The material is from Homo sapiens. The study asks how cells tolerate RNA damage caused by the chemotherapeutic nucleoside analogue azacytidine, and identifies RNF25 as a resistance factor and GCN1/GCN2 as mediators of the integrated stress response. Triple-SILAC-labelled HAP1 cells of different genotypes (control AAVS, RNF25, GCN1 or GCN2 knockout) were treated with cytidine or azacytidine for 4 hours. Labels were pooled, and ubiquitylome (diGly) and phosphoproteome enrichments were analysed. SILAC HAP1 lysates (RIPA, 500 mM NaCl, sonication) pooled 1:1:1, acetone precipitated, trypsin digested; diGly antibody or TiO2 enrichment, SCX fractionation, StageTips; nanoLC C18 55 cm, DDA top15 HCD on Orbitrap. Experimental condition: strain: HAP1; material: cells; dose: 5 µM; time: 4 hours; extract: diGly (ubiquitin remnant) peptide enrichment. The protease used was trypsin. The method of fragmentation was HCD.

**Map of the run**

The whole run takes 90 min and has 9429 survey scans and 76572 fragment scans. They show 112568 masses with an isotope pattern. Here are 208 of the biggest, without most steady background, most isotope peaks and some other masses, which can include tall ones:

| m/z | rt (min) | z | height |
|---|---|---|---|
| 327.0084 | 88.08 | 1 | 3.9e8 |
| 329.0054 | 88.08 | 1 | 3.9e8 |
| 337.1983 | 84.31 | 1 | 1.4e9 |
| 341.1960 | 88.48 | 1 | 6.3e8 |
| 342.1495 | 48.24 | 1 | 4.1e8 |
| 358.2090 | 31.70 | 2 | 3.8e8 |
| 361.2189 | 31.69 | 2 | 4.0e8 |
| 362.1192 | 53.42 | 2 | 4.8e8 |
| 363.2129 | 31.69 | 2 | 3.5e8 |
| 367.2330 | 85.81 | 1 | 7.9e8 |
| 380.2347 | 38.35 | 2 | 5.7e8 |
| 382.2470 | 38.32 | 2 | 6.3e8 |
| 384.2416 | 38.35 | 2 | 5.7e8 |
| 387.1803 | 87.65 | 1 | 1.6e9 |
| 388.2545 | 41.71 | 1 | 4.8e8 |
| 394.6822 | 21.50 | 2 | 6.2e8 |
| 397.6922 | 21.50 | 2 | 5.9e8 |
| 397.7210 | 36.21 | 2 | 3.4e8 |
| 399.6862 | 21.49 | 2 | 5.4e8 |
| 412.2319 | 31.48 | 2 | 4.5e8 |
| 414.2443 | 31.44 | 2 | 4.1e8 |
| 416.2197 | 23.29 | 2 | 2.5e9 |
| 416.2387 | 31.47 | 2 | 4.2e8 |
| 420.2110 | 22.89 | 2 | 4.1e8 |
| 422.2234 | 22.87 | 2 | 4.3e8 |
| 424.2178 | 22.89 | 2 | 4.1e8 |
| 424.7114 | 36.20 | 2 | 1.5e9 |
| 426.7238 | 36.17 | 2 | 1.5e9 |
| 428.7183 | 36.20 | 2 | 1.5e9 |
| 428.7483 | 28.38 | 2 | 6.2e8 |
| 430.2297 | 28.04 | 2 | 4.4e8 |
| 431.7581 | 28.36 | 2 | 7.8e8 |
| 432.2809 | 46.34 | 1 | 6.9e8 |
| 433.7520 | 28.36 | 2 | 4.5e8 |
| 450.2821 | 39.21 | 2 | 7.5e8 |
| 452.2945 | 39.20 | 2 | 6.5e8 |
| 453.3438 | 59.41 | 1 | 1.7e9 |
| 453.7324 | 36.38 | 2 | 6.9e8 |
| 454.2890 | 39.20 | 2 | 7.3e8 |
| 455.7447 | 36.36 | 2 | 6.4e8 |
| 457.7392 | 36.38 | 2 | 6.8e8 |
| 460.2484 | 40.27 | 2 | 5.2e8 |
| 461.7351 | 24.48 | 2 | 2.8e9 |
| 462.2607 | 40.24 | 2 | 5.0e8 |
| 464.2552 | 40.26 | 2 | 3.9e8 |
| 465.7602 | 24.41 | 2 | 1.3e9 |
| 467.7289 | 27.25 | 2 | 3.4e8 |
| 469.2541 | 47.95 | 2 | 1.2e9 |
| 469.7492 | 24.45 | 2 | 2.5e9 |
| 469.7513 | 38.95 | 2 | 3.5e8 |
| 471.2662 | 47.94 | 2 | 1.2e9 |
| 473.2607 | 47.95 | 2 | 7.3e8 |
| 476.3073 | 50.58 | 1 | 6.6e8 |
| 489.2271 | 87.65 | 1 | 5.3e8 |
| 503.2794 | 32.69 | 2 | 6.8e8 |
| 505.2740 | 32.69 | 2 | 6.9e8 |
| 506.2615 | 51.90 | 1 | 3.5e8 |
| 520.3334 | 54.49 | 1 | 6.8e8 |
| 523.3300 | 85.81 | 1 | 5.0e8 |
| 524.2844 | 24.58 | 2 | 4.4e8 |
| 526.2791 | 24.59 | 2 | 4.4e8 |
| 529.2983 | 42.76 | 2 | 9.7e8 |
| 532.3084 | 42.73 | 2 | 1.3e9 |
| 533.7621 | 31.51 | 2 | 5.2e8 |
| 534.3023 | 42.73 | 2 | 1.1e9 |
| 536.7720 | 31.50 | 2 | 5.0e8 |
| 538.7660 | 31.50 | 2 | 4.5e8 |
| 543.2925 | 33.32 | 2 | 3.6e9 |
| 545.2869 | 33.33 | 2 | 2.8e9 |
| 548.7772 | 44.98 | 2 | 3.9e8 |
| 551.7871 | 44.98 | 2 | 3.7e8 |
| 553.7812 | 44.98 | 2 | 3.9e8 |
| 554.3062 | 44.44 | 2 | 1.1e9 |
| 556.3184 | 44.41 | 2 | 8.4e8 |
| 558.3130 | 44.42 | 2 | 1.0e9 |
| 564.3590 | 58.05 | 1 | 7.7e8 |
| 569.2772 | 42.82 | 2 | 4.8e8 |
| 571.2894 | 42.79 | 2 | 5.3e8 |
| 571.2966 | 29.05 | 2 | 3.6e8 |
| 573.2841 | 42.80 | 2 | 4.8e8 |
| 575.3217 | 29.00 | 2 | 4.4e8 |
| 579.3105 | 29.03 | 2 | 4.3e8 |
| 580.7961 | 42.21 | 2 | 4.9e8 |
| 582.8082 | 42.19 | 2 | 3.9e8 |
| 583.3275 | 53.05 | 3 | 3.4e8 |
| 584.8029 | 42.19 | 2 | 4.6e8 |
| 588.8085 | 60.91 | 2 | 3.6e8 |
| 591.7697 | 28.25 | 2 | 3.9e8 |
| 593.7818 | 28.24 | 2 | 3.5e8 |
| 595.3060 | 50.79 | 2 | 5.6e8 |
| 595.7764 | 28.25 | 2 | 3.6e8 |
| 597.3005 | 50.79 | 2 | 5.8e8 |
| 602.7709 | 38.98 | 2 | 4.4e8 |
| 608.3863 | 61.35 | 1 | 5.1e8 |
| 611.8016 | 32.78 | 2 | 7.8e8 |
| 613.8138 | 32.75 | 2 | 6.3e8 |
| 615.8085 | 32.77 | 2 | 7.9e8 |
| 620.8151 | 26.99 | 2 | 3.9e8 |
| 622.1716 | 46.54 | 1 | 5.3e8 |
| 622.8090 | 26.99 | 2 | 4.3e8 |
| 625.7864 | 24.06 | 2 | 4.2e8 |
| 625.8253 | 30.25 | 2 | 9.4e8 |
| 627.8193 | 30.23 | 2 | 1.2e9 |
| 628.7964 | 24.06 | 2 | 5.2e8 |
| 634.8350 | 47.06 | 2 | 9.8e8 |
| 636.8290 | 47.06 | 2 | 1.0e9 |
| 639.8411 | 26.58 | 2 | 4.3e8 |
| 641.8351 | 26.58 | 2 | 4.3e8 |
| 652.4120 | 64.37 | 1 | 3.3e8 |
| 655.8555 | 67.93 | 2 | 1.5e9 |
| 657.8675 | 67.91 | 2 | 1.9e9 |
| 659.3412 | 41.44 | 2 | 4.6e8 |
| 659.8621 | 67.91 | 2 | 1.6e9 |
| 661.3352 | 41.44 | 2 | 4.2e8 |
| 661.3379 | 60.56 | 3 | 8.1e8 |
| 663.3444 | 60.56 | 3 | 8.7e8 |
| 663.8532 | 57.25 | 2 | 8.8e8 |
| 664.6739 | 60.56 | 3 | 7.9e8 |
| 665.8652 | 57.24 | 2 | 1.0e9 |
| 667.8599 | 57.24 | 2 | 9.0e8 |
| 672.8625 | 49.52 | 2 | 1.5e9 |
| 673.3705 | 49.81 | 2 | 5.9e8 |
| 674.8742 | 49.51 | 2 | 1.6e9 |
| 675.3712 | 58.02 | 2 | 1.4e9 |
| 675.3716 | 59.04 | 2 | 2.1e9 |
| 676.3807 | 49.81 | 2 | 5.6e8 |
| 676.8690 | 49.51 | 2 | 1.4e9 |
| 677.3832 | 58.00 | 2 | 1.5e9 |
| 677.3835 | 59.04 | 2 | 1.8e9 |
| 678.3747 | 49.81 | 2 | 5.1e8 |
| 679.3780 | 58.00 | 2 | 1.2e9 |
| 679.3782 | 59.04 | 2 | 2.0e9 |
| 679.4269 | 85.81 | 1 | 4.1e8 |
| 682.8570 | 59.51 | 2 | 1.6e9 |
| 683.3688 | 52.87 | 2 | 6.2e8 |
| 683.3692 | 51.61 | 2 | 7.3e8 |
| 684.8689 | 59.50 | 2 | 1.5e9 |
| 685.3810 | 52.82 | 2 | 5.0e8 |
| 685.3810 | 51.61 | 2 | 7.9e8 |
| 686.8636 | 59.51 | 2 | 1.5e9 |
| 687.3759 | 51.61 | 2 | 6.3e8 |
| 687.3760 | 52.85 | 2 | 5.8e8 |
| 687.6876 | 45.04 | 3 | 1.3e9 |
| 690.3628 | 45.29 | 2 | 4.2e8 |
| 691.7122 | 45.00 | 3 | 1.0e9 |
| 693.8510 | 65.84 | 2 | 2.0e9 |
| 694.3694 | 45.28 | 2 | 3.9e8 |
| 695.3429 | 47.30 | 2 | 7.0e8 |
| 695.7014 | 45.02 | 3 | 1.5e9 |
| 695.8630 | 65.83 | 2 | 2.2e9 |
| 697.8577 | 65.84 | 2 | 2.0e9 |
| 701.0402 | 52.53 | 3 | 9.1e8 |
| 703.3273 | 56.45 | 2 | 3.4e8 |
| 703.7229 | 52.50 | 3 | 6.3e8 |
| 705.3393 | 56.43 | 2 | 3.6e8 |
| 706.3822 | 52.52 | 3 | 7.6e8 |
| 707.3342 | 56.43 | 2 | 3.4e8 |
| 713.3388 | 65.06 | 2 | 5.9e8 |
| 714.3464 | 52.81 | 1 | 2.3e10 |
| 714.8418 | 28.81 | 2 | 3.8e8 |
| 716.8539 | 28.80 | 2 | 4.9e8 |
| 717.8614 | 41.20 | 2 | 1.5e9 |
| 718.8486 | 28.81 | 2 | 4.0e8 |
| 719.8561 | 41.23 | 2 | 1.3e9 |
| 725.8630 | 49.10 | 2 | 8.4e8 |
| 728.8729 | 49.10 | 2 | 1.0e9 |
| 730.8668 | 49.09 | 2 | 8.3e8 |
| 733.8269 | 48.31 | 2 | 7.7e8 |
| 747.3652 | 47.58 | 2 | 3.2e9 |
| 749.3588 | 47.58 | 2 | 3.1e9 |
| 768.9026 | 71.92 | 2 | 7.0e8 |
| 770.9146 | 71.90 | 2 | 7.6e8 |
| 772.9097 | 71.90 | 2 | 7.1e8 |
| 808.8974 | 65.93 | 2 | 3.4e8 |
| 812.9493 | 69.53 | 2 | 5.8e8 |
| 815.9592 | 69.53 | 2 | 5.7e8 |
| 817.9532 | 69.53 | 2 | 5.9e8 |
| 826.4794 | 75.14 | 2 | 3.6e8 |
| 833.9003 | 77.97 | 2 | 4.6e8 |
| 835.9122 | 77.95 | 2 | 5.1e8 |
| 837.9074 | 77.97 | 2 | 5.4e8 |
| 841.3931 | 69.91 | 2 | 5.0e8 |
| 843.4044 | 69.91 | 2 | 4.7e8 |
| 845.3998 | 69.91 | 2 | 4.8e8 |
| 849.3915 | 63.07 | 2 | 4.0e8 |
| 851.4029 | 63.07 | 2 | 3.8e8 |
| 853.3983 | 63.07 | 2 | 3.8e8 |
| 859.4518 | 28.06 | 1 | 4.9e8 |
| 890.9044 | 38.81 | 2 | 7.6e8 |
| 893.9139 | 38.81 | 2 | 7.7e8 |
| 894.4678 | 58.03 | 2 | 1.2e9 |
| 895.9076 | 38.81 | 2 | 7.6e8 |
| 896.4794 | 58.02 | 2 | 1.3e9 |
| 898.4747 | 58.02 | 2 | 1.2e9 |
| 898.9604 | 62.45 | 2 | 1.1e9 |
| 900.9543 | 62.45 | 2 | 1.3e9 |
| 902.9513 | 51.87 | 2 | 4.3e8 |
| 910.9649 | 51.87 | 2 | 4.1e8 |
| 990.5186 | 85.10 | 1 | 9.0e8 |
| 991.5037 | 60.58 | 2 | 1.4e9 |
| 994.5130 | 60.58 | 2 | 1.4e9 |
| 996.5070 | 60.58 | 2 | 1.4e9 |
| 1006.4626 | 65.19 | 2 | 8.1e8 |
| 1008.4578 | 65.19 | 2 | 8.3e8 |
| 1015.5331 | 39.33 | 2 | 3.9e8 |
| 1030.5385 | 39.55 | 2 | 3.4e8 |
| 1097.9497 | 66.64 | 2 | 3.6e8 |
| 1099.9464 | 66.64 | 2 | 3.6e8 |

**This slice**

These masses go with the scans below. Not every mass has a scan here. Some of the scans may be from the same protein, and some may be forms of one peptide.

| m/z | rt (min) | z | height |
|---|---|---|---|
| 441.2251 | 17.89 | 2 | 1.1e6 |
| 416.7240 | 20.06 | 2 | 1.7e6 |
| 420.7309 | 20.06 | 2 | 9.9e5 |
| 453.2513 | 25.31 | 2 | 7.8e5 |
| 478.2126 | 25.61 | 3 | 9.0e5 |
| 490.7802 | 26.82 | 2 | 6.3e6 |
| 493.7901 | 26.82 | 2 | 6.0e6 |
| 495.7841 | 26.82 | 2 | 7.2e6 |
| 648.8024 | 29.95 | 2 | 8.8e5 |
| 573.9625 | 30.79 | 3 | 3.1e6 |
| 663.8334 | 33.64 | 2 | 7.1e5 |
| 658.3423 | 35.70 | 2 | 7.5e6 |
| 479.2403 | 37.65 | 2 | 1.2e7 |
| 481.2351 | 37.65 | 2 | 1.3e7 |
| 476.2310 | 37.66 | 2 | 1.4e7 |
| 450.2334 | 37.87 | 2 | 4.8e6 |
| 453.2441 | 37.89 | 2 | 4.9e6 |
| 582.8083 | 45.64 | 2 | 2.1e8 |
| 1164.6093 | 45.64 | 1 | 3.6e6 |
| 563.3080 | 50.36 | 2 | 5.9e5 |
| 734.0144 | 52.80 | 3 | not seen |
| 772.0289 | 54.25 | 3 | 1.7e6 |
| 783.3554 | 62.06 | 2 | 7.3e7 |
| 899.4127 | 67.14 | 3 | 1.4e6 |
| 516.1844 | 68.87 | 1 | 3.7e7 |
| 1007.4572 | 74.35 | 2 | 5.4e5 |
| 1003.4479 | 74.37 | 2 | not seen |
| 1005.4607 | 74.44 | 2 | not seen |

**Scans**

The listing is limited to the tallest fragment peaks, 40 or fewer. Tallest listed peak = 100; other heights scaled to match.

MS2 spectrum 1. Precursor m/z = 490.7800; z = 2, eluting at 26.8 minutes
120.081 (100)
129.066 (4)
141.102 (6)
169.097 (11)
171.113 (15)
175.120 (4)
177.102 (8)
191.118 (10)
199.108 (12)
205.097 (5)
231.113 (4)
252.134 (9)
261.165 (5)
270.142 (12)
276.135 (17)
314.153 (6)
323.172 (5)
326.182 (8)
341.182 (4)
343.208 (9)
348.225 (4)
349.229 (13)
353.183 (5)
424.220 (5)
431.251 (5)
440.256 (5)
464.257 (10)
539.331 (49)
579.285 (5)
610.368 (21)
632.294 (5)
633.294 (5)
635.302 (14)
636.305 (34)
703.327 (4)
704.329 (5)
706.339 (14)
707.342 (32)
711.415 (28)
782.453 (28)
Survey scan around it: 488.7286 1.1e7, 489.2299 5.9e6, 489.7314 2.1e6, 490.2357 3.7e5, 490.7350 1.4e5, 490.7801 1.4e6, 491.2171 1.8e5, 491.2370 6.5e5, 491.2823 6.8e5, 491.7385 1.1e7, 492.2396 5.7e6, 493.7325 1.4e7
What each peak is: 175.120 is y1; 343.208 is y3; 539.331 is y5; 610.368 is y6; 711.415 is y7; 782.453 is y8; 440.256 is y9^2+; 199.108 is b2; 270.142 is b3; 326.182 is y3-NH3; 431.251 is y9-H2O^2+; 252.134 is b3-H2O; 353.183 is b4-H2O; 424.220 is b5-H2O; 171.113 is a2; 341.182 is PATA internal
Leading candidate: TPATAPVPAR
Reliability: confident
Other contenders: n/a
From: DNA repair protein XRCC1 (XRCC1, P18887)

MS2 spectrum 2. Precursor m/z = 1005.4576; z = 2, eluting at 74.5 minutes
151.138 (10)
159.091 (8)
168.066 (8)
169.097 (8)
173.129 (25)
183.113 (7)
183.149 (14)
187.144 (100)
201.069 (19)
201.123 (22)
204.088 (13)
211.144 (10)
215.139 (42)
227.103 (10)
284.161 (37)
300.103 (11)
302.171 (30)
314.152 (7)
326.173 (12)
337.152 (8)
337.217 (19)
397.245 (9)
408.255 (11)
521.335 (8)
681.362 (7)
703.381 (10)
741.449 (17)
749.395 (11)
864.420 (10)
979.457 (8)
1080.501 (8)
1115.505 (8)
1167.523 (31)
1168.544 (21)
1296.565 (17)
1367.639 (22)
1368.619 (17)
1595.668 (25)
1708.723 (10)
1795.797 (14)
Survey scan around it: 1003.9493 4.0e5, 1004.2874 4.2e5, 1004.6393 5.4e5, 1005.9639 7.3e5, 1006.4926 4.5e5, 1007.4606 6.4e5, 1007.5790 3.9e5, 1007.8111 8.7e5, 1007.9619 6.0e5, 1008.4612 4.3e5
What each peak is: 151.138 is y1; 337.217 is y2; 408.255 is y3; 521.335 is y4; 749.395 is y5; 864.420 is y6; 979.457 is y7; 1080.501 is y8; 1167.523 is y9; 1296.565 is y10; 1595.668 is y12; 1708.723 is y13; 1795.797 is y14; 215.139 is b2; 302.171 is b3; 284.161 is b3-H2O; 397.245 is b4-H2O; 187.144 is a2; 173.129 is IS-CO internal; 183.113 is IS-H2O internal; 201.123 is IS internal; 300.103 is C[+125.0477]A internal; 159.091 is imm(W)
Leading candidate: TISLC[+125.0477]AESTDDC[+125.0477]LAWK[+4.0251]
Reliability: probable
Other contenders: n/a
From: Pleckstrin homology domain-containing family B member 2 (PLEKHB2, Q96CS7)

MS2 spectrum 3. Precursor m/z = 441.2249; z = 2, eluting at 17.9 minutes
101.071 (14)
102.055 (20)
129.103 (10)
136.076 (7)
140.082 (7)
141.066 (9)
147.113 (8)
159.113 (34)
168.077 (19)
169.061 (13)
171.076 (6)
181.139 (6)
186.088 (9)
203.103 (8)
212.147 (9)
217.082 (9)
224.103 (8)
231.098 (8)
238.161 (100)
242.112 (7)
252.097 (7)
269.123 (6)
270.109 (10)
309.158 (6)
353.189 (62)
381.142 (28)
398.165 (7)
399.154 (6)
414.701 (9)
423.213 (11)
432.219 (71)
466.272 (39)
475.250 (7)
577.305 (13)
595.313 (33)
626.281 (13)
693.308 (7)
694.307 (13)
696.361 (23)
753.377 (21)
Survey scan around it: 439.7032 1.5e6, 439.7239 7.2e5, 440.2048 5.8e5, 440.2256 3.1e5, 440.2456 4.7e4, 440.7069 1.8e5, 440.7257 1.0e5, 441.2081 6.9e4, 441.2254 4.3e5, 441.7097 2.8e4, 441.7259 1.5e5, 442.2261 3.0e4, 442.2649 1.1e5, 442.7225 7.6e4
What each peak is: 181.139 is y1; 238.161 is y2; 353.189 is y3; 466.272 is y4; 595.313 is y5; 696.361 is y6; 753.377 is y7; 186.088 is b2; 577.305 is y5-H2O; 168.077 is b2-H2O; 169.061 is b2-NH3; 269.123 is b3-H2O; 270.109 is b3-NH3; 398.165 is b4-H2O; 399.154 is b4-NH3; 626.281 is b6-H2O; 101.071 is a1; 432.219 is precursor-H2O^2+; 203.103 is TE-CO internal; 231.098 is TE internal; 102.055 is imm(E)
Leading candidate: QGTEIDGR(+6)
Reliability: confident
Other contenders: n/a
From: Nucleolin (NCL, P19338)

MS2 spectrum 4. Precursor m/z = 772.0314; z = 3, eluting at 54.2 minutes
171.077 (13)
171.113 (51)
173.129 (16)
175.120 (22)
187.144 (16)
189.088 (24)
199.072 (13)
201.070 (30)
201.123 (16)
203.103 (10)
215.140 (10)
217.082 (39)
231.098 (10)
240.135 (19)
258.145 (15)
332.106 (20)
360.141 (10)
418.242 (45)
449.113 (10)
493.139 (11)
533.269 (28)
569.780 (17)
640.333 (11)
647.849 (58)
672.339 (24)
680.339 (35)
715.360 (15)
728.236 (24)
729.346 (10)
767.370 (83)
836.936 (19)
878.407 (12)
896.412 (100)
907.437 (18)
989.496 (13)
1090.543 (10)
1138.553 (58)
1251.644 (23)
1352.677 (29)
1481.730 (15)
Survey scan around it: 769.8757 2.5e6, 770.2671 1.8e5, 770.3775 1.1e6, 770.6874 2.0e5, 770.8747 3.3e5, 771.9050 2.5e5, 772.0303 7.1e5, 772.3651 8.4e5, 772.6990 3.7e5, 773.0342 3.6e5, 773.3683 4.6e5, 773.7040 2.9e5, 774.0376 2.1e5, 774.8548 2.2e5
What each peak is: 175.120 is y1; 418.242 is y4; 533.269 is y5; 680.339 is y6; 767.370 is y7; 896.412 is y8; 1138.553 is y9; 569.780 is y9^2+; 1251.644 is y10; 1352.677 is y11; 1481.730 is y12; 171.113 is b2; 258.145 is b3; 878.407 is y8-H2O; 240.135 is b3-H2O; 173.129 is LS-CO internal; 187.144 is TL-CO internal; 189.088 is SE-CO internal; 199.072 is SE-H2O internal; 201.123 is LS internal; 203.103 is TT internal; 215.140 is TL internal; 217.082 is SE internal; 231.098 is TE internal; 360.141 is TEE internal
Leading candidate: GLSEDTTEETLK(gg)ESFDGSVR
Reliability: confident
Other contenders: n/a
From: Nucleolin (NCL, P19338)

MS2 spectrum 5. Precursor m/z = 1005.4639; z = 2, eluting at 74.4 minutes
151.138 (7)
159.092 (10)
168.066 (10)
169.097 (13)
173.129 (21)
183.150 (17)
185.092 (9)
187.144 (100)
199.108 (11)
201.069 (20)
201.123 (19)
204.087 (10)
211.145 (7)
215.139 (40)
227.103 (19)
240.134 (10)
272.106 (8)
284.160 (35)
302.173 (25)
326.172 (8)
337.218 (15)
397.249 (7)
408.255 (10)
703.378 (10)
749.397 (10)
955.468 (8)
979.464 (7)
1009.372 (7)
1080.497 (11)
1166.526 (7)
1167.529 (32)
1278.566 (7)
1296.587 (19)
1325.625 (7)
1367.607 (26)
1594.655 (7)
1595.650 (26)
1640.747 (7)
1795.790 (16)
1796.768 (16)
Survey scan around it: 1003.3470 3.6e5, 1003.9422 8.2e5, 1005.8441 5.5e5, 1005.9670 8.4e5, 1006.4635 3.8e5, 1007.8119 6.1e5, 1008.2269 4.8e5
The same precursor as scan 2 and at about the same time. The peaks in common include scan 2's y3, y5, y7, y8, y9, y10, y12 and y14.
What each peak is: 151.138 is y1; 337.218 is y2; 408.255 is y3; 749.397 is y5; 979.464 is y7; 1080.497 is y8; 1167.529 is y9; 1296.587 is y10; 1367.607 is y11; 1595.650 is y12; 1795.790 is y14; 215.139 is b2; 302.173 is b3; 1278.566 is y10-H2O; 284.160 is b3-H2O; 397.249 is b4-H2O; 187.144 is a2; 173.129 is IS-CO internal; 201.123 is IS internal; 159.092 is imm(W)
Leading candidate: TISLC[+125.0477]AESTDDC[+125.0477]LAWK[+4.0251]
Reliability: probable
Other contenders: n/a
From: Pleckstrin homology domain-containing family B member 2 (PLEKHB2, Q96CS7)

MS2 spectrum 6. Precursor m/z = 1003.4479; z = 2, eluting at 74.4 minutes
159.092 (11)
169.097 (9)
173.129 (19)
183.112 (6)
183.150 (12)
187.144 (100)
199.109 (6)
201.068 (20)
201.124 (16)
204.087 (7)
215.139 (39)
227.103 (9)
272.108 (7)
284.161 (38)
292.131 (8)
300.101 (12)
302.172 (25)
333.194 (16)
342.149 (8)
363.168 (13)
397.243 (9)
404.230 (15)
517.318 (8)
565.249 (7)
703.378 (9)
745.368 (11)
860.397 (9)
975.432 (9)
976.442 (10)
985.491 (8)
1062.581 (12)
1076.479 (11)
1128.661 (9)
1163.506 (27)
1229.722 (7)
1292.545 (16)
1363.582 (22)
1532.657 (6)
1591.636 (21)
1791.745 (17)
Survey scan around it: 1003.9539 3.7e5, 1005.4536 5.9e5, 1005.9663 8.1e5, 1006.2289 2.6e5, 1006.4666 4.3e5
Compared with scan 2, this peptide measures about 4.02 Da lighter. Recurring here: that scan's b2 and b3. Moved by the same mass: that scan's y2 to 333.194, y3 to 404.230, y4 to 517.318, y5 to 745.368, y6 to 860.397.
What each peak is: 333.194 is y2; 404.230 is y3; 517.318 is y4; 745.368 is y5; 860.397 is y6; 975.432 is y7; 1076.479 is y8; 1163.506 is y9; 1292.545 is y10; 1363.582 is y11; 1591.636 is y12; 1791.745 is y14; 215.139 is b2; 302.172 is b3; 284.161 is b3-H2O; 397.243 is b4-H2O; 187.144 is a2; 173.129 is IS-CO internal; 183.112 is IS-H2O internal; 201.124 is IS internal; 272.108 is C[+125.0477]A-CO internal; 300.101 is C[+125.0477]A internal; 342.149 is LC[+125.0477] internal; 159.092 is imm(W); 976.442 is y7 iso1
Leading candidate: TISLC[+125.0477]AESTDDC[+125.0477]LAWK
Reliability: probable
Other contenders: n/a
From: Pleckstrin homology domain-containing family B member 2 (PLEKHB2, Q96CS7)

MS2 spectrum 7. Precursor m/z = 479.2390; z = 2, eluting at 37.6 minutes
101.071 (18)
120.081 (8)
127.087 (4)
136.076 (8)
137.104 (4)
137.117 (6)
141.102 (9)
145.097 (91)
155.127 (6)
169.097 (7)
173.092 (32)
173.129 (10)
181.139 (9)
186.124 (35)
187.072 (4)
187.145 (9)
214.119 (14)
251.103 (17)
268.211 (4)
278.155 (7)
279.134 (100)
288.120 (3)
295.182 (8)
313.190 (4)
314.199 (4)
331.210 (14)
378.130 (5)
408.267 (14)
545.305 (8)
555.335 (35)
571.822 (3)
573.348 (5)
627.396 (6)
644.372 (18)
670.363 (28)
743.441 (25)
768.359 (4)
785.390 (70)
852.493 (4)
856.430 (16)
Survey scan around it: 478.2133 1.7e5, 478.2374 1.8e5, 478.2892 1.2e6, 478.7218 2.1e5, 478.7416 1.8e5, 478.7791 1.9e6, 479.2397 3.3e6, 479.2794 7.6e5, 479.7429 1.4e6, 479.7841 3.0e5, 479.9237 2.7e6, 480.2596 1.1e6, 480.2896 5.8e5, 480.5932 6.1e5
What each peak is: 181.139 is y1; 295.182 is y2; 408.267 is y3; 555.335 is y4; 670.363 is y5; 785.390 is y6; 856.430 is y7; 173.092 is b2; 288.120 is b3; 278.155 is y2-NH3; 768.359 is y6-NH3; 145.097 is a2; 187.072 is AD internal; 378.130 is DDF internal; 120.081 is imm(F)
Leading candidate: TADDFLNR(+6)
Reliability: confident
Other contenders: n/a
From: Cyclin-H (CCNH, P51946)

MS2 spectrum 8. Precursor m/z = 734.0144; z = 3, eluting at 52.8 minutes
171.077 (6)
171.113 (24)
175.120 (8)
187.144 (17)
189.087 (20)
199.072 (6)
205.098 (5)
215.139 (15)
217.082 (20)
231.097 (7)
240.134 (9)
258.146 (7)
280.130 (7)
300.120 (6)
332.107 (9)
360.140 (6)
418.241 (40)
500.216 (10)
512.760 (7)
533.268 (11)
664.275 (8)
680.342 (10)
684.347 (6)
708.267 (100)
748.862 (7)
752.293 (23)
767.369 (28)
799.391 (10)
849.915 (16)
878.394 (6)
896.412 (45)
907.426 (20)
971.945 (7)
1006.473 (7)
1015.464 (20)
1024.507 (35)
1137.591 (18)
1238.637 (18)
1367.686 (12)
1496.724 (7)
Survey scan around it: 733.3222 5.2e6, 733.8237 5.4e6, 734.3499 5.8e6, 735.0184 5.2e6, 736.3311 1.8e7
Against scan 4, the neutral mass is about 114.05 Da lighter. Recurring here: that scan's b2, b3, y1, y4, y5, y6, y7 and y8. Shifted by that mass, divided by the ion's charge: that scan's y9 to 1024.507, y9^2+ to 512.760, y10 to 1137.591, y11 to 1238.637, y12 to 1367.686.
What each peak is: 175.120 is y1; 418.241 is y4; 533.268 is y5; 680.342 is y6; 767.369 is y7; 896.412 is y8; 1024.507 is y9; 512.760 is y9^2+; 1137.591 is y10; 1238.637 is y11; 1367.686 is y12; 684.347 is y12^2+; 1496.724 is y13; 748.862 is y13^2+; 799.391 is y14^2+; 849.915 is y15^2+; 907.426 is y16^2+; 971.945 is y17^2+; 1015.464 is y18^2+; 171.113 is b2; 258.146 is b3; 878.394 is y8-H2O; 240.134 is b3-H2O; 187.144 is TL-CO internal; 189.087 is SE-CO internal; 199.072 is SE-H2O internal; 215.139 is TL internal; 217.082 is SE internal; 231.097 is TE internal; 332.107 is SED internal; 360.140 is TEE internal
Leading candidate: GLSEDTTEETLKESFDGSVR
Reliability: confident
Other contenders: n/a
From: Nucleolin (NCL, P19338)

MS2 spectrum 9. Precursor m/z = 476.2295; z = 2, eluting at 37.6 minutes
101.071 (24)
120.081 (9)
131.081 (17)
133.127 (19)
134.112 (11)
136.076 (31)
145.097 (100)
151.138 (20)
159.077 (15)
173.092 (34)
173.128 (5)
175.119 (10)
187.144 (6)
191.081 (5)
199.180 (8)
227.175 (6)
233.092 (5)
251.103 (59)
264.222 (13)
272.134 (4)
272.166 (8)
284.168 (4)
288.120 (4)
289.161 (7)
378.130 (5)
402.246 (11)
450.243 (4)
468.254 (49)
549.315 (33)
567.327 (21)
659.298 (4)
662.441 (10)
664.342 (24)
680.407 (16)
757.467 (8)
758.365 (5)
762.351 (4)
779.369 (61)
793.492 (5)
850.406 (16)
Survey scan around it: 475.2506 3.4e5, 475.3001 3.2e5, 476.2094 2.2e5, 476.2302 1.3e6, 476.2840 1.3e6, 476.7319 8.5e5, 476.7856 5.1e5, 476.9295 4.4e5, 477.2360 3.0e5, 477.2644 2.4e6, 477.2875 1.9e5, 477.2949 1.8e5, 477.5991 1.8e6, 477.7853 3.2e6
Compared with scan 7, the neutral mass is about 6.02 Da lighter. Shared peaks include that scan's b2 and b3. Moved by the same mass: that scan's y1 to 175.119, y2 to 289.161, y3 to 402.246, y4 to 549.315, y5 to 664.342.
What each peak is: 175.119 is y1; 289.161 is y2; 402.246 is y3; 549.315 is y4; 664.342 is y5; 779.369 is y6; 850.406 is y7; 173.092 is b2; 288.120 is b3; 272.134 is y2-NH3; 145.097 is a2; 378.130 is DDF internal; 120.081 is imm(F)
Leading candidate: TADDFLNR
Reliability: confident
Other contenders: n/a
From: Cyclin-H (CCNH, P51946)

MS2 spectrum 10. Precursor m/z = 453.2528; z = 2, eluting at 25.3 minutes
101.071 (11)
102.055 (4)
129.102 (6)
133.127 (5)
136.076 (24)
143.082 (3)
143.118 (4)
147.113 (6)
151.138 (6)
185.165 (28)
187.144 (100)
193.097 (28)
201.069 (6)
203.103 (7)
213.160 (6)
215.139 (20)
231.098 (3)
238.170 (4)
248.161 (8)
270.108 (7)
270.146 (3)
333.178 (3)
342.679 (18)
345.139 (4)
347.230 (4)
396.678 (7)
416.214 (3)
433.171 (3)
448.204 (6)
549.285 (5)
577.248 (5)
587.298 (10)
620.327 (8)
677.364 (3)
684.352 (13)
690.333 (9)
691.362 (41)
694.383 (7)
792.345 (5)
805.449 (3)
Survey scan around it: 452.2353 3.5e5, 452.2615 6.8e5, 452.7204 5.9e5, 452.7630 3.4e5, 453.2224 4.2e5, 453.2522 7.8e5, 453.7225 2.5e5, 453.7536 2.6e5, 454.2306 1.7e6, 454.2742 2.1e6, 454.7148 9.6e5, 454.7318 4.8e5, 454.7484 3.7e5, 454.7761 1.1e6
What each peak is: 147.113 is y1; 248.161 is y2; 347.230 is y3; 549.285 is y5; 620.327 is y6; 691.362 is y7; 215.139 is b2; 129.102 is y1-H2O; 187.144 is a2; 143.082 is AA internal; 345.139 is AASD internal
Leading candidate: TLAASDVTK
Reliability: confident
Other contenders: n/a
From: Serine/threonine-protein kinase SBK1 (SBK1, Q52WX2)

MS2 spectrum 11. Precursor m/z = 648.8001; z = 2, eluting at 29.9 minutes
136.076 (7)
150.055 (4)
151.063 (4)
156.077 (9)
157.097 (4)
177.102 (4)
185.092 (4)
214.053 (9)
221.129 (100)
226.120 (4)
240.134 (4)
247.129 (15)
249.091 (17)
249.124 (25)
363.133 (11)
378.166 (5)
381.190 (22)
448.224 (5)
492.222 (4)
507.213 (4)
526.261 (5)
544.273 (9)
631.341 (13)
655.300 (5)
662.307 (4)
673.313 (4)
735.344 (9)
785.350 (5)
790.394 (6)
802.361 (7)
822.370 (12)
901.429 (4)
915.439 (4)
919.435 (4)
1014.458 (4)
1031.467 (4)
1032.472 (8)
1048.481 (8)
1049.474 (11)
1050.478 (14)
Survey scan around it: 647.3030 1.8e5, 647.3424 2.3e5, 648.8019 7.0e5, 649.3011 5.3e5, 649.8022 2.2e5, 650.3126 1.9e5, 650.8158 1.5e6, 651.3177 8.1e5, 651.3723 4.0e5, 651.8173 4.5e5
What each peak is: 247.129 is y2; 790.394 is y7; 919.435 is y8; 1048.481 is y9; 249.124 is b2; 378.166 is b3; 507.213 is b4; 1050.478 is b9; 901.429 is y8-H2O; 1032.472 is b9-H2O; 221.129 is a2
Leading candidate: TFEEKQGTEID
Reliability: confident
Other contenders: n/a
From: Nucleolin (NCL, P19338)

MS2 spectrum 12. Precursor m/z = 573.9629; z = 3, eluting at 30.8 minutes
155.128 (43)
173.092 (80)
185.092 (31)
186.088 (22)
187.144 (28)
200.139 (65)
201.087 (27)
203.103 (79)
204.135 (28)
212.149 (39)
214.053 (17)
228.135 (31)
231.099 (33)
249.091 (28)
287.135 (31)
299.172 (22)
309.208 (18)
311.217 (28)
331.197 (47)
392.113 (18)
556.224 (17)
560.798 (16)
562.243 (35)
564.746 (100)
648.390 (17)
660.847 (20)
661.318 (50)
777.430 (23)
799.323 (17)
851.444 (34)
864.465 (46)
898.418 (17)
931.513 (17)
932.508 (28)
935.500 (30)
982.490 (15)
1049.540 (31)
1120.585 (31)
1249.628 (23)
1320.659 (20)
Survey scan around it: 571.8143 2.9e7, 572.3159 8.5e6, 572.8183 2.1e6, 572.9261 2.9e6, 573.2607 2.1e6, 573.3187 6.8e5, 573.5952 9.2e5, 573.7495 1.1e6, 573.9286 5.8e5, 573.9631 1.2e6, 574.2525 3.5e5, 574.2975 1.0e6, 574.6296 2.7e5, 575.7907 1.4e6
What each peak is: 155.128 is y1; 648.390 is y5; 777.430 is y6; 864.465 is y7; 935.500 is y8; 1049.540 is y9; 1120.585 is y10; 560.798 is y10^2+; 1249.628 is y11; 1320.659 is y12; 660.847 is y12^2+; 173.092 is b2; 287.135 is b3; 299.172 is ANL internal
Leading candidate: TANLAEANASEEDK(+8)IK(+8)
Reliability: confident
Other contenders: n/a
From: E3 ubiquitin-protein ligase RBBP6 (RBBP6, Q7Z6E9)

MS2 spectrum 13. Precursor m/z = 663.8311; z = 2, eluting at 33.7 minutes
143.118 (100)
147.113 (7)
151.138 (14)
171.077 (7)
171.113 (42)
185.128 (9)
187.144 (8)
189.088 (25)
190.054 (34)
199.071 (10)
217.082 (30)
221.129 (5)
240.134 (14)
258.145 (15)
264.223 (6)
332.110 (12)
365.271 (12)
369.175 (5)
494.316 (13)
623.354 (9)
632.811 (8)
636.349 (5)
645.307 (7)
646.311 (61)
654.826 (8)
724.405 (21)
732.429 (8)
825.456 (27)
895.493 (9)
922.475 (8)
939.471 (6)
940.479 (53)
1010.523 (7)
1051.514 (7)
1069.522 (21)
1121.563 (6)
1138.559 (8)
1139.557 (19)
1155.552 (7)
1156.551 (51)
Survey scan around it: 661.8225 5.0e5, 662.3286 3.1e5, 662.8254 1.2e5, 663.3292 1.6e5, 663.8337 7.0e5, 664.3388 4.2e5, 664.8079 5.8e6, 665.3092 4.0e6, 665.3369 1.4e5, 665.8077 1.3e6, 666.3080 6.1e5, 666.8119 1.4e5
Compared with scan 8, this peptide measures about 873.37 Da lighter. Recurring here: that scan's b2 and b3. Moved by the same mass: that scan's y9 to 151.138 (y1 here), y10 to 264.223 (y2 here), y11 to 365.271 (y3 here), y12 to 494.316 (y4 here), y13 to 623.354 (y5 here).
What each peak is: 151.138 is y1; 264.223 is y2; 365.271 is y3; 494.316 is y4; 623.354 is y5; 724.405 is y6; 825.456 is y7; 940.479 is y8; 1069.522 is y9; 1156.551 is y10; 171.113 is b2; 258.145 is b3; 922.475 is y8-H2O; 1051.514 is y9-H2O; 240.134 is b3-H2O; 369.175 is b4-H2O; 143.118 is a2; 654.826 is precursor-H2O^2+; 189.088 is SE-CO internal; 199.071 is SE-H2O internal; 217.082 is SE internal; 332.110 is SED internal
Leading candidate: GLSEDTTEETLK(+4)
Reliability: confident
Other contenders: n/a
From: Nucleolin (NCL, P19338)

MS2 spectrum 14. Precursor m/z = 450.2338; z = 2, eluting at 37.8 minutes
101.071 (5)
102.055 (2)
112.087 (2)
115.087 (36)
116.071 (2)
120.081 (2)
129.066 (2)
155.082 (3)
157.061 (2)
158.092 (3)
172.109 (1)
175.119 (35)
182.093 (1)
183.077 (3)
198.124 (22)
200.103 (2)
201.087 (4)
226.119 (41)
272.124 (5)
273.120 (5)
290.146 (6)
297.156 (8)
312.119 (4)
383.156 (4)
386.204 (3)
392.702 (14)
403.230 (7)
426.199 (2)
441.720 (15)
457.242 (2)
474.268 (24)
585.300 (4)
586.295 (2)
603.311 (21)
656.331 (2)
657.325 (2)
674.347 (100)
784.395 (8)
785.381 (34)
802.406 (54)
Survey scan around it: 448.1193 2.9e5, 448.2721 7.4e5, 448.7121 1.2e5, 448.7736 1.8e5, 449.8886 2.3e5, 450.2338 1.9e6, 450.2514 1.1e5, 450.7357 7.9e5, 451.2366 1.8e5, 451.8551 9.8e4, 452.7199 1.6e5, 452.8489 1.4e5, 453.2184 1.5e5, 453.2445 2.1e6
What each peak is: 175.119 is y1; 474.268 is y4; 603.311 is y5; 674.347 is y6; 386.204 is y7^2+; 226.119 is b2; 297.156 is b3; 426.199 is b4; 158.092 is y1-NH3; 457.242 is y4-NH3; 585.300 is y5-H2O; 656.331 is y6-H2O; 657.325 is y6-NH3; 101.071 is a1; 198.124 is a2; 441.720 is precursor-NH3^2+; 183.077 is AE-H2O internal; 201.087 is AE internal; 102.055 is imm(E); 112.087 is imm(R-NH3)
Leading candidate: QPAEELGR
Reliability: likely
Other contenders: n/a

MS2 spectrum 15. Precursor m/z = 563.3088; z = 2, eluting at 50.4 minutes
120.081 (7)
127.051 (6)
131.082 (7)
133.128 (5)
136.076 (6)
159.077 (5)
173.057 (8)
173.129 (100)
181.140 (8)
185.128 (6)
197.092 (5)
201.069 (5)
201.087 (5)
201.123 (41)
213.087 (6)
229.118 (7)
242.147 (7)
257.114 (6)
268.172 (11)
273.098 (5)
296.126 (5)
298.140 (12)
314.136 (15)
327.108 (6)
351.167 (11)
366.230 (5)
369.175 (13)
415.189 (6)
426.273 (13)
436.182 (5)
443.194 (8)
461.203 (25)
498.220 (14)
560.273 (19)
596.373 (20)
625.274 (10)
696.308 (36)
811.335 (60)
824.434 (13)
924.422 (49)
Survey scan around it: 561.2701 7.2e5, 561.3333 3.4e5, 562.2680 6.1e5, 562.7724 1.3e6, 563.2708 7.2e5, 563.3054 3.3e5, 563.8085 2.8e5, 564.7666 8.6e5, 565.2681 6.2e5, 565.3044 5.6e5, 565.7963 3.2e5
What each peak is: no ion series assigned
Leading candidate: no reliable match

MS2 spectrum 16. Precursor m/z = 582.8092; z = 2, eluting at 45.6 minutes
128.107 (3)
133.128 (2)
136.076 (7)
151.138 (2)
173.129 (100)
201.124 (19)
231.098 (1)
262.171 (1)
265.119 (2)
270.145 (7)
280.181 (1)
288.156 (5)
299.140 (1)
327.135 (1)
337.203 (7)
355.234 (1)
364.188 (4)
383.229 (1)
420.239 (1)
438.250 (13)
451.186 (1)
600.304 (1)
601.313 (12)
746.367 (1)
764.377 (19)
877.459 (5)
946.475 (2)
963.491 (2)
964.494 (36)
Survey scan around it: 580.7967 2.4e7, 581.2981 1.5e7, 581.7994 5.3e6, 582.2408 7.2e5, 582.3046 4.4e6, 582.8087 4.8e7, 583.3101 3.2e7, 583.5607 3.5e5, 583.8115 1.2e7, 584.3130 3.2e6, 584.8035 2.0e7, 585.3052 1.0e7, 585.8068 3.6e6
What each peak is: 151.138 is y1; 280.181 is y2; 337.203 is y3; 438.250 is y4; 601.313 is y5; 764.377 is y6; 877.459 is y7; 964.494 is y8; 201.124 is b2; 288.156 is b3; 133.128 is y1-H2O; 262.171 is y2-H2O; 420.239 is y4-H2O; 746.367 is y6-H2O; 946.475 is y8-H2O; 270.145 is b3-H2O; 383.229 is b4-H2O; 173.129 is a2; 265.119 is YT internal; 299.140 is YY-CO internal; 327.135 is YY internal; 364.188 is SLY internal; 451.186 is YTGE internal; 136.076 is imm(Y)
Leading candidate: SISLYYTGEK(+4)
Reliability: confident
Other contenders: n/a
From: Nucleolin (NCL, P19338)

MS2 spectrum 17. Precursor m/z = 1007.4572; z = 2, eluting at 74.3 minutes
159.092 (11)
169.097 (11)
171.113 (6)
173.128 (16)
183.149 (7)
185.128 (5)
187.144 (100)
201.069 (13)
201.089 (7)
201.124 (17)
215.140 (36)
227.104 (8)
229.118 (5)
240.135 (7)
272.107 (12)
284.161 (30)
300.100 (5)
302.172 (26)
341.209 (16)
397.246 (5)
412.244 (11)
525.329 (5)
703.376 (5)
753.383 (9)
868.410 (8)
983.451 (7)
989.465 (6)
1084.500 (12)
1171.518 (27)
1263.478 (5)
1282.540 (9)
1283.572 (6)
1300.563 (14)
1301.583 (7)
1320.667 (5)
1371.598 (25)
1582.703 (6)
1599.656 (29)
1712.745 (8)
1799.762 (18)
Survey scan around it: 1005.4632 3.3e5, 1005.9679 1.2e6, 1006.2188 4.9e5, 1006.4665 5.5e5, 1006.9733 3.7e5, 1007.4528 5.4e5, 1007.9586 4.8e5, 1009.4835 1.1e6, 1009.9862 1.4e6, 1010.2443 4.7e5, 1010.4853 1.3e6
Compared with scan 6, this peptide measures about 8.02 Da heavier. Recurring here: that scan's b2 and b3. Moved by the same mass: scan 6's y2 to 341.209, y3 to 412.244, y4 to 525.329, y5 to 753.383, y6 to 868.410.
What each peak is: 341.209 is y2; 412.244 is y3; 525.329 is y4; 753.383 is y5; 868.410 is y6; 983.451 is y7; 1084.500 is y8; 1171.518 is y9; 1300.563 is y10; 1371.598 is y11; 1599.656 is y12; 1712.745 is y13; 1799.762 is y14; 215.140 is b2; 302.172 is b3; 1282.540 is y10-H2O; 284.161 is b3-H2O; 397.246 is b4-H2O; 187.144 is a2; 173.128 is IS-CO internal; 185.128 is LA internal; 201.089 is AE internal; 201.124 is IS internal; 272.107 is C[+125.0477]A-CO internal; 300.100 is C[+125.0477]A internal; 159.092 is imm(W)
Leading candidate: TISLC[+125.0477]AESTDDC[+125.0477]LAWK[+8.0142]
Reliability: probable
Other contenders: n/a
From: Pleckstrin homology domain-containing family B member 2 (PLEKHB2, Q96CS7)

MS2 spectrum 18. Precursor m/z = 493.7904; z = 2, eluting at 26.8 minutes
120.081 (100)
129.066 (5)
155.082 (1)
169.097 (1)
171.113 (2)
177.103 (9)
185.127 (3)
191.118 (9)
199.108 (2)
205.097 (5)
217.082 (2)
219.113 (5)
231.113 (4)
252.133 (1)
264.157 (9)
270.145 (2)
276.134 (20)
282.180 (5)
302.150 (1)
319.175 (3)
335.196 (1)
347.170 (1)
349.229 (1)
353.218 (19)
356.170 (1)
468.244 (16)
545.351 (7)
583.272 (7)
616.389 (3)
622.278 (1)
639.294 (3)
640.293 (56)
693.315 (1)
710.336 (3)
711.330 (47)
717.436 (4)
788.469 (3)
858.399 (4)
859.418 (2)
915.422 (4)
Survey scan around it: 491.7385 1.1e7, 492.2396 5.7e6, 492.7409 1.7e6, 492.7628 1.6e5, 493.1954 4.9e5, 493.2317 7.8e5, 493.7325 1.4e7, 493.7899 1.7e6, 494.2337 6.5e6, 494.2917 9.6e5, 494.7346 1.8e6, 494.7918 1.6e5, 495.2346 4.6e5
Relative to scan 1, this peptide measures about 6.02 Da heavier. Recurring here: that scan's b2 and b3. Shifted by that mass: scan 1's y3 to 349.229, y5 to 545.351, y6 to 616.389, y7 to 717.436, y8 to 788.469.
What each peak is: 349.229 is y3; 545.351 is y5; 616.389 is y6; 717.436 is y7; 788.469 is y8; 199.108 is b2; 270.145 is b3; 252.133 is b3-H2O; 171.113 is a2
Leading candidate: TPATAPVPAR(+6)
Reliability: likely
Other contenders: n/a
From: DNA repair protein XRCC1 (XRCC1, P18887), if the peptide is right

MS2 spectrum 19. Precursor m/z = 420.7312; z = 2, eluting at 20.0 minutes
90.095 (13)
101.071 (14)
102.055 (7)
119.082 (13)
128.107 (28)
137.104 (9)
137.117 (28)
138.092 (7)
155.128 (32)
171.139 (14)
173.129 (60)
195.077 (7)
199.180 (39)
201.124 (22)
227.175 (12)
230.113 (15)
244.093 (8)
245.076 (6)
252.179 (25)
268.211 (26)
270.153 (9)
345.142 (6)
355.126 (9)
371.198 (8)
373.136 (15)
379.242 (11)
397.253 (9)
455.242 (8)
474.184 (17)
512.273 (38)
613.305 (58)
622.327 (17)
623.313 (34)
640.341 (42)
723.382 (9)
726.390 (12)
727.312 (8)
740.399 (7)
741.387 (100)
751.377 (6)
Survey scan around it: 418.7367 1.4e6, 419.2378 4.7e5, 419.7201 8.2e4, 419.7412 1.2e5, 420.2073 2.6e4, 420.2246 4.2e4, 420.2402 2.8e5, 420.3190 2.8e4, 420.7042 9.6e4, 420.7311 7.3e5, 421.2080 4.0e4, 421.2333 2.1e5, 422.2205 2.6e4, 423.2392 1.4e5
What each peak is: 155.128 is y1; 268.211 is y2; 397.253 is y3; 640.341 is y5; 741.387 is y6; 371.198 is y6^2+; 201.124 is b2; 137.117 is y1-H2O; 379.242 is y3-H2O; 622.327 is y5-H2O; 623.313 is y5-NH3; 723.382 is y6-H2O; 173.129 is a2; 230.113 is TQ internal; 244.093 is QD internal; 245.076 is DE internal; 345.142 is TQD internal; 355.126 is QDE-H2O internal; 373.136 is QDE internal; 474.184 is TQDE internal; 101.071 is imm(Q); 102.055 is imm(E)
Leading candidate: VTQDELK(+8)
Reliability: confident
Other contenders: n/a
From: Nucleolin (NCL, P19338)

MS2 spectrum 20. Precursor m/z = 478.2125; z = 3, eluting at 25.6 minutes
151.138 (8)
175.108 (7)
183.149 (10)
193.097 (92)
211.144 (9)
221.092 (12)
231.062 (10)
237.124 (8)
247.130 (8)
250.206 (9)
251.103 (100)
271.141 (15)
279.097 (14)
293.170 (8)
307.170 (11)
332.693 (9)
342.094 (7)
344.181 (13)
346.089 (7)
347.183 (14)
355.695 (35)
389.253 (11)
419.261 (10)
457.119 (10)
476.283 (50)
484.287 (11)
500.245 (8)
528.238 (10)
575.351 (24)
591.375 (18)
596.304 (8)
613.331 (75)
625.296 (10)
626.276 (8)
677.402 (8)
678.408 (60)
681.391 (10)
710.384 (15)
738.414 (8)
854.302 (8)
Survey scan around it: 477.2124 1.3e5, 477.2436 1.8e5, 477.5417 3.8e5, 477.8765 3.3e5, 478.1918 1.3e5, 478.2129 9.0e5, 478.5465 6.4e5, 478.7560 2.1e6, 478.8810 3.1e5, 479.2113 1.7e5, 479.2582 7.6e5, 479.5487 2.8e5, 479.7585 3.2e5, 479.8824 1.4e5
What each peak is: 389.253 is y2; 476.283 is y3; 575.351 is y4; 738.414 is y5; 221.092 is b2; 193.097 is a2; 346.089 is DDD internal
Leading candidate: GYEDDDYVSK(gg)K
Reliability: probable
Other contenders: GYEDDDYVSKK(gg), unlikely
From: Cyclin-H (CCNH, P51946)

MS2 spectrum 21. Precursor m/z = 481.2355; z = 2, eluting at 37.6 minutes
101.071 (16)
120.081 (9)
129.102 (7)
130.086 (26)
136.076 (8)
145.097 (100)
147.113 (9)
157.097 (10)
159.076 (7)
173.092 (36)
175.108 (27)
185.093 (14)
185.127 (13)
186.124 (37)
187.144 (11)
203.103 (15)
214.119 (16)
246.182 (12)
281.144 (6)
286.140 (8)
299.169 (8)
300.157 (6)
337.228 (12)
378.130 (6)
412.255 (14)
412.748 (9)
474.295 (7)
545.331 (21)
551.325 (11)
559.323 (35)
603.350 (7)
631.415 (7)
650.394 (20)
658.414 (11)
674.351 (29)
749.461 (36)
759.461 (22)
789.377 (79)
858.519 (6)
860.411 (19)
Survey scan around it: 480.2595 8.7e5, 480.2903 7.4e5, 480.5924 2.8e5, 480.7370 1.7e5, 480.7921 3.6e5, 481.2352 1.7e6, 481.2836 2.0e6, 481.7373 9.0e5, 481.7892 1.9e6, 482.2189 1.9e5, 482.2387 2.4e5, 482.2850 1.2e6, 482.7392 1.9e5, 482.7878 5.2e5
Compared with scan 9, the neutral mass is about 10.01 Da heavier. Recurring here: that scan's b2. Moved by the same mass: that scan's y1 to 185.127, y2 to 299.169, y3 to 412.255, y4 to 559.323, y5 to 674.351.
What each peak is: 185.127 is y1; 299.169 is y2; 412.255 is y3; 559.323 is y4; 674.351 is y5; 789.377 is y6; 860.411 is y7; 173.092 is b2; 145.097 is a2; 378.130 is DDF internal; 120.081 is imm(F)
Leading candidate: TADDFLNR(+10)
Reliability: confident
Other contenders: n/a
From: Cyclin-H (CCNH, P51946)

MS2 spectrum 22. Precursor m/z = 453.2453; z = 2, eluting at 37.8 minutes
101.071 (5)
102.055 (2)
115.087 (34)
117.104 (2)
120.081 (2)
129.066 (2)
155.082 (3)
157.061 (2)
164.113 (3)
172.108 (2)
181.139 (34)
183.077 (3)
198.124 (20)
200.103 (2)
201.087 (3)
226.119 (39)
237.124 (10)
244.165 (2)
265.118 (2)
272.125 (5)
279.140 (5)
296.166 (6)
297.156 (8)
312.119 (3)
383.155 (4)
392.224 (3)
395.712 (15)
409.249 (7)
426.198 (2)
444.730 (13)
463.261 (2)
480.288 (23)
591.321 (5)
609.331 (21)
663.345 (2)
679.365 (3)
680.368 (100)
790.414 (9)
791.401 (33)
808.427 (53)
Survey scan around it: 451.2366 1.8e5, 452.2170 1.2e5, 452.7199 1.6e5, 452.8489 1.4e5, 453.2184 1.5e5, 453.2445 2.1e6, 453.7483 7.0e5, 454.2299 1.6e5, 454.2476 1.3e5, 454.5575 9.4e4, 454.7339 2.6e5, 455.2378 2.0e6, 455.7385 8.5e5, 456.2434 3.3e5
What each peak is: no ion series assigned
Leading candidate: not identified

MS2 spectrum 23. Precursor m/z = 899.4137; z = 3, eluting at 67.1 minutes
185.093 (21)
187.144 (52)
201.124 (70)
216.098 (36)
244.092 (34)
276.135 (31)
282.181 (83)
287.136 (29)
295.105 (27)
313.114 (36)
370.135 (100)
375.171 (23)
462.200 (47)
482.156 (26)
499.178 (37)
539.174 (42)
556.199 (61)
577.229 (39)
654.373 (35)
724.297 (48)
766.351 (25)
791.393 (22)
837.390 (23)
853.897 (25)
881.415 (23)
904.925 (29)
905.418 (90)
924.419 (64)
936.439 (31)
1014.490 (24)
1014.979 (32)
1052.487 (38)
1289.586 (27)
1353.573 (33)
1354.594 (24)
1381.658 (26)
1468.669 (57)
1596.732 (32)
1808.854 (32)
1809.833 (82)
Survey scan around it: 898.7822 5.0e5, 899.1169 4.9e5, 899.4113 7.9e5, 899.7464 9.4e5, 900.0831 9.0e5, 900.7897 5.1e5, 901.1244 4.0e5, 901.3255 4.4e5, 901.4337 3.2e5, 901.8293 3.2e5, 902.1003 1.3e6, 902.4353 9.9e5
What each peak is: 375.171 is y2; 462.200 is y3; 577.229 is y4; 724.297 is y5; 837.390 is y6; 924.419 is y7; 1052.487 is y8; 1381.658 is y10; 1468.669 is y11; 1596.732 is y12; 936.439 is y14^2+; 1014.490 is y16^2+; 313.114 is b3; 370.135 is b4; 499.178 is b5; 556.199 is b6; 853.897 is y13-H2O^2+; 295.105 is b3-H2O; 482.156 is b5-NH3; 539.174 is b6-NH3; 201.124 is SL internal; 216.098 is QS internal; 244.092 is GEG internal; 276.135 is FQ internal
Leading candidate: [-17.0265]-QSNGEGIGVFQQSSK[+114.0429]QSLFDSC[+125.0477]K
Reliability: probable
Other contenders: n/a
From: Solute carrier family 15 member 4 (SLC15A4, Q8N697)

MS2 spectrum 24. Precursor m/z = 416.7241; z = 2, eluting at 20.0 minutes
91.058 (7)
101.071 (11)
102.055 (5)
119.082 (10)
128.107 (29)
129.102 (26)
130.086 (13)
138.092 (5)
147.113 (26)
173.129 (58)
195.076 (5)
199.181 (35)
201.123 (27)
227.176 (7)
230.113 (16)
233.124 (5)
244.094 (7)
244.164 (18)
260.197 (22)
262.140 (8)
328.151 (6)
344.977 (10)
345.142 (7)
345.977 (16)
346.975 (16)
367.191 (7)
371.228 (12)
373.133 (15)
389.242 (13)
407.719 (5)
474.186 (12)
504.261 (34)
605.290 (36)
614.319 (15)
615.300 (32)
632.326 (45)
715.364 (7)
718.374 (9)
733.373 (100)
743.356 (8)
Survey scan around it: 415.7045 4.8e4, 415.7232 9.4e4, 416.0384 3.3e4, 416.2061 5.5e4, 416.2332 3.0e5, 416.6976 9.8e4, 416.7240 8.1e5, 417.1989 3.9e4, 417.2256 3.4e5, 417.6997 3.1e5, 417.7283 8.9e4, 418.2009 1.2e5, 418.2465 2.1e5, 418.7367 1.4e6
Compared with scan 19, the neutral mass is about 8.01 Da lighter. Shared peaks include scan 19's b2. Moved by the same mass: scan 19's y1 to 147.113, y2 to 260.197, y3 to 389.242, y5 to 632.326, y6 to 733.373.
What each peak is: 147.113 is y1; 260.197 is y2; 389.242 is y3; 504.261 is y4; 632.326 is y5; 733.373 is y6; 367.191 is y6^2+; 201.123 is b2; 129.102 is y1-H2O; 130.086 is y1-NH3; 371.228 is y3-H2O; 614.319 is y5-H2O; 615.300 is y5-NH3; 715.364 is y6-H2O; 173.129 is a2; 407.719 is precursor-H2O^2+; 230.113 is TQ internal; 244.094 is QD internal; 345.142 is TQD internal; 373.133 is QDE internal; 474.186 is TQDE internal; 101.071 is imm(Q); 102.055 is imm(E)
Leading candidate: VTQDELK
Reliability: confident
Other contenders: n/a
From: Nucleolin (NCL, P19338)

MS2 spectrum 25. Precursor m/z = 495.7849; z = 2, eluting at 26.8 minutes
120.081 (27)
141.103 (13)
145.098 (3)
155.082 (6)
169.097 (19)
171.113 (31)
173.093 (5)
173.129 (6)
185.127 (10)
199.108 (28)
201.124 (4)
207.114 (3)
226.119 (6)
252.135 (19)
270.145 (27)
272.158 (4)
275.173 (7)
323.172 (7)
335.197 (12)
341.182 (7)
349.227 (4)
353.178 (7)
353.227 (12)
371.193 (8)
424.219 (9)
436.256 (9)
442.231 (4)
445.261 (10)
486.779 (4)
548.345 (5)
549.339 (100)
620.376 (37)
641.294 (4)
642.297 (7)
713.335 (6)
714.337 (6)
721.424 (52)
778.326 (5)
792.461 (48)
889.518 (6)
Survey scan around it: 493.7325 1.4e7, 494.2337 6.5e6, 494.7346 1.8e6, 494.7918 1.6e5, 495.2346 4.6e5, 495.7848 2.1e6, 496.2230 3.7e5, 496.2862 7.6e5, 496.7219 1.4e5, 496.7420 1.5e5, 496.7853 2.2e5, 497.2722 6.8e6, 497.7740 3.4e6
Relative to scan 1, the neutral mass is about 10.01 Da heavier. Shared peaks include scan 1's b2 and b3. Shifted by that mass: scan 1's y1 to 185.127, y5 to 549.339, y6 to 620.376, y7 to 721.424, y8 to 792.461.
What each peak is: 185.127 is y1; 549.339 is y5; 275.173 is y5^2+; 620.376 is y6; 721.424 is y7; 792.461 is y8; 889.518 is y9; 445.261 is y9^2+; 199.108 is b2; 270.145 is b3; 371.193 is b4; 442.231 is b5; 436.256 is y9-H2O^2+; 252.135 is b3-H2O; 424.219 is b5-H2O; 171.113 is a2; 486.779 is precursor-H2O^2+; 141.103 is PA-CO internal; 145.098 is AT-CO internal; 155.082 is AT-H2O internal; 169.097 is PA internal; 173.093 is AT internal; 341.182 is PATA internal
Leading candidate: TPATAPVPAR(+10)
Reliability: confident
Other contenders: n/a
From: DNA repair protein XRCC1 (XRCC1, P18887)

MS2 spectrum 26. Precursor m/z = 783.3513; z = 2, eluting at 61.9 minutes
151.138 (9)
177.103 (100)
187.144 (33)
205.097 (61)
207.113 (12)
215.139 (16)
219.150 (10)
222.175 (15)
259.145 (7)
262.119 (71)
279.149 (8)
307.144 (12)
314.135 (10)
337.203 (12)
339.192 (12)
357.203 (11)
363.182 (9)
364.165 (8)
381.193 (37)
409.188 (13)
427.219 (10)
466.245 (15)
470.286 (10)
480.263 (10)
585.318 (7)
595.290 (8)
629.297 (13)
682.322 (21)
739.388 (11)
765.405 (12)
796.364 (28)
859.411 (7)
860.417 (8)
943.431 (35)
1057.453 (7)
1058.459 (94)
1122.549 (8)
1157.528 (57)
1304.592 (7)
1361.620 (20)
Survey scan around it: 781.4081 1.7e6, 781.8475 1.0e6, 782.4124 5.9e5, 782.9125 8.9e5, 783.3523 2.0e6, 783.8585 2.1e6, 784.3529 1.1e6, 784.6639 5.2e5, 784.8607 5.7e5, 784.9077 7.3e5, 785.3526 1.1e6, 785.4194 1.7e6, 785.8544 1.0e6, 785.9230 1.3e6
What each peak is: 151.138 is y1; 222.175 is y2; 337.203 is y3; 466.245 is y4; 595.290 is y5; 682.322 is y6; 796.364 is y7; 943.431 is y8; 1058.459 is y9; 1157.528 is y10; 1304.592 is y11; 1361.620 is y12; 205.097 is b2; 262.119 is b3; 409.188 is b4; 177.103 is a2; 381.193 is a4
Leading candidate: GFGFVDFNSEEDAK(+4)
Reliability: probable
Other contenders: n/a
From: Nucleolin (NCL, P19338)

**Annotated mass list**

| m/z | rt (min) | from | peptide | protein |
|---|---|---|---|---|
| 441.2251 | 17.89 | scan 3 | QGTEIDGR(+6) | NCL |
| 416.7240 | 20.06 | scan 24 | VTQDELK | NCL |
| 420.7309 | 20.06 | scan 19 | VTQDELK(+8) | NCL |
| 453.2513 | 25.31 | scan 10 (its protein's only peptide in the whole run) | TLAASDVTK | SBK1 (rests on one peptide) |
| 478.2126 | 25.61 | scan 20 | GYEDDDYVSK(gg)K (site uncertain) | CCNH |
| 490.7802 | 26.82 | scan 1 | TPATAPVPAR | XRCC1 |
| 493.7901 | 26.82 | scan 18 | TPATAPVPAR(+6) (uncertain) | XRCC1, if the peptide is right |
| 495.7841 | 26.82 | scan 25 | TPATAPVPAR(+10) | XRCC1 |
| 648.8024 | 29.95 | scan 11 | TFEEKQGTEID | NCL |
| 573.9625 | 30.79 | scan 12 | TANLAEANASEEDK(+8)IK(+8) | RBBP6 |
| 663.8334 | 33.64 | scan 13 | GLSEDTTEETLK(+4) | NCL |
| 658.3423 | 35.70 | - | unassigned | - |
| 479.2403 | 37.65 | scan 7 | TADDFLNR(+6) | CCNH |
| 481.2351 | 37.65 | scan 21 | TADDFLNR(+10) | CCNH |
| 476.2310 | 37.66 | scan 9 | TADDFLNR | CCNH |
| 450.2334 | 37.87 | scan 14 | QPAEELGR (uncertain) | - |
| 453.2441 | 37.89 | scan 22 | unassigned | - |
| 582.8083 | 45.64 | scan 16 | SISLYYTGEK(+4) | NCL |
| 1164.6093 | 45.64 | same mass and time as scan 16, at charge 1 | SISLYYTGEK(+4) | NCL |
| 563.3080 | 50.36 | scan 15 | unassigned | - |
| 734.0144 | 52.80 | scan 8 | GLSEDTTEETLKESFDGSVR | NCL |
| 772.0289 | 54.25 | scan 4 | GLSEDTTEETLK(gg)ESFDGSVR | NCL |
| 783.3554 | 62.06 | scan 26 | GFGFVDFNSEEDAK(+4) | NCL |
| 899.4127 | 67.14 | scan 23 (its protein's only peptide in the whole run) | [-17.0265]-QSNGEGIGVFQQSSK[+114.0429]QSLFDSC[+125.0477]K | SLC15A4 (rests on one peptide) |
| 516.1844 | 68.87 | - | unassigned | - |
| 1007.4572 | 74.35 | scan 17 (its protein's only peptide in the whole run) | TISLC[+125.0477]AESTDDC[+125.0477]LAWK[+8.0142] | PLEKHB2 (rests on one peptide) |
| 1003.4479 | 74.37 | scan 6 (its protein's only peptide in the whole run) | TISLC[+125.0477]AESTDDC[+125.0477]LAWK | PLEKHB2 (rests on one peptide) |
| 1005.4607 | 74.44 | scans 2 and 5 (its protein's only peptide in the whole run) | TISLC[+125.0477]AESTDDC[+125.0477]LAWK[+4.0251] | PLEKHB2 (rests on one peptide) |

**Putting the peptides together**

- Scans 3, 4, 8, 11, 13, 16, 19, 24 and 26: 7 peptides of Nucleolin (NCL, P19338). These scans cover residues 404-410, 445-467, 578-597 and 611-624 of its 710 residues.
- Scans 7, 9, 20 and 21: 2 peptides of Cyclin-H (CCNH, P51946). These scans cover residues 190-197 and 296-306 of its 323 residues.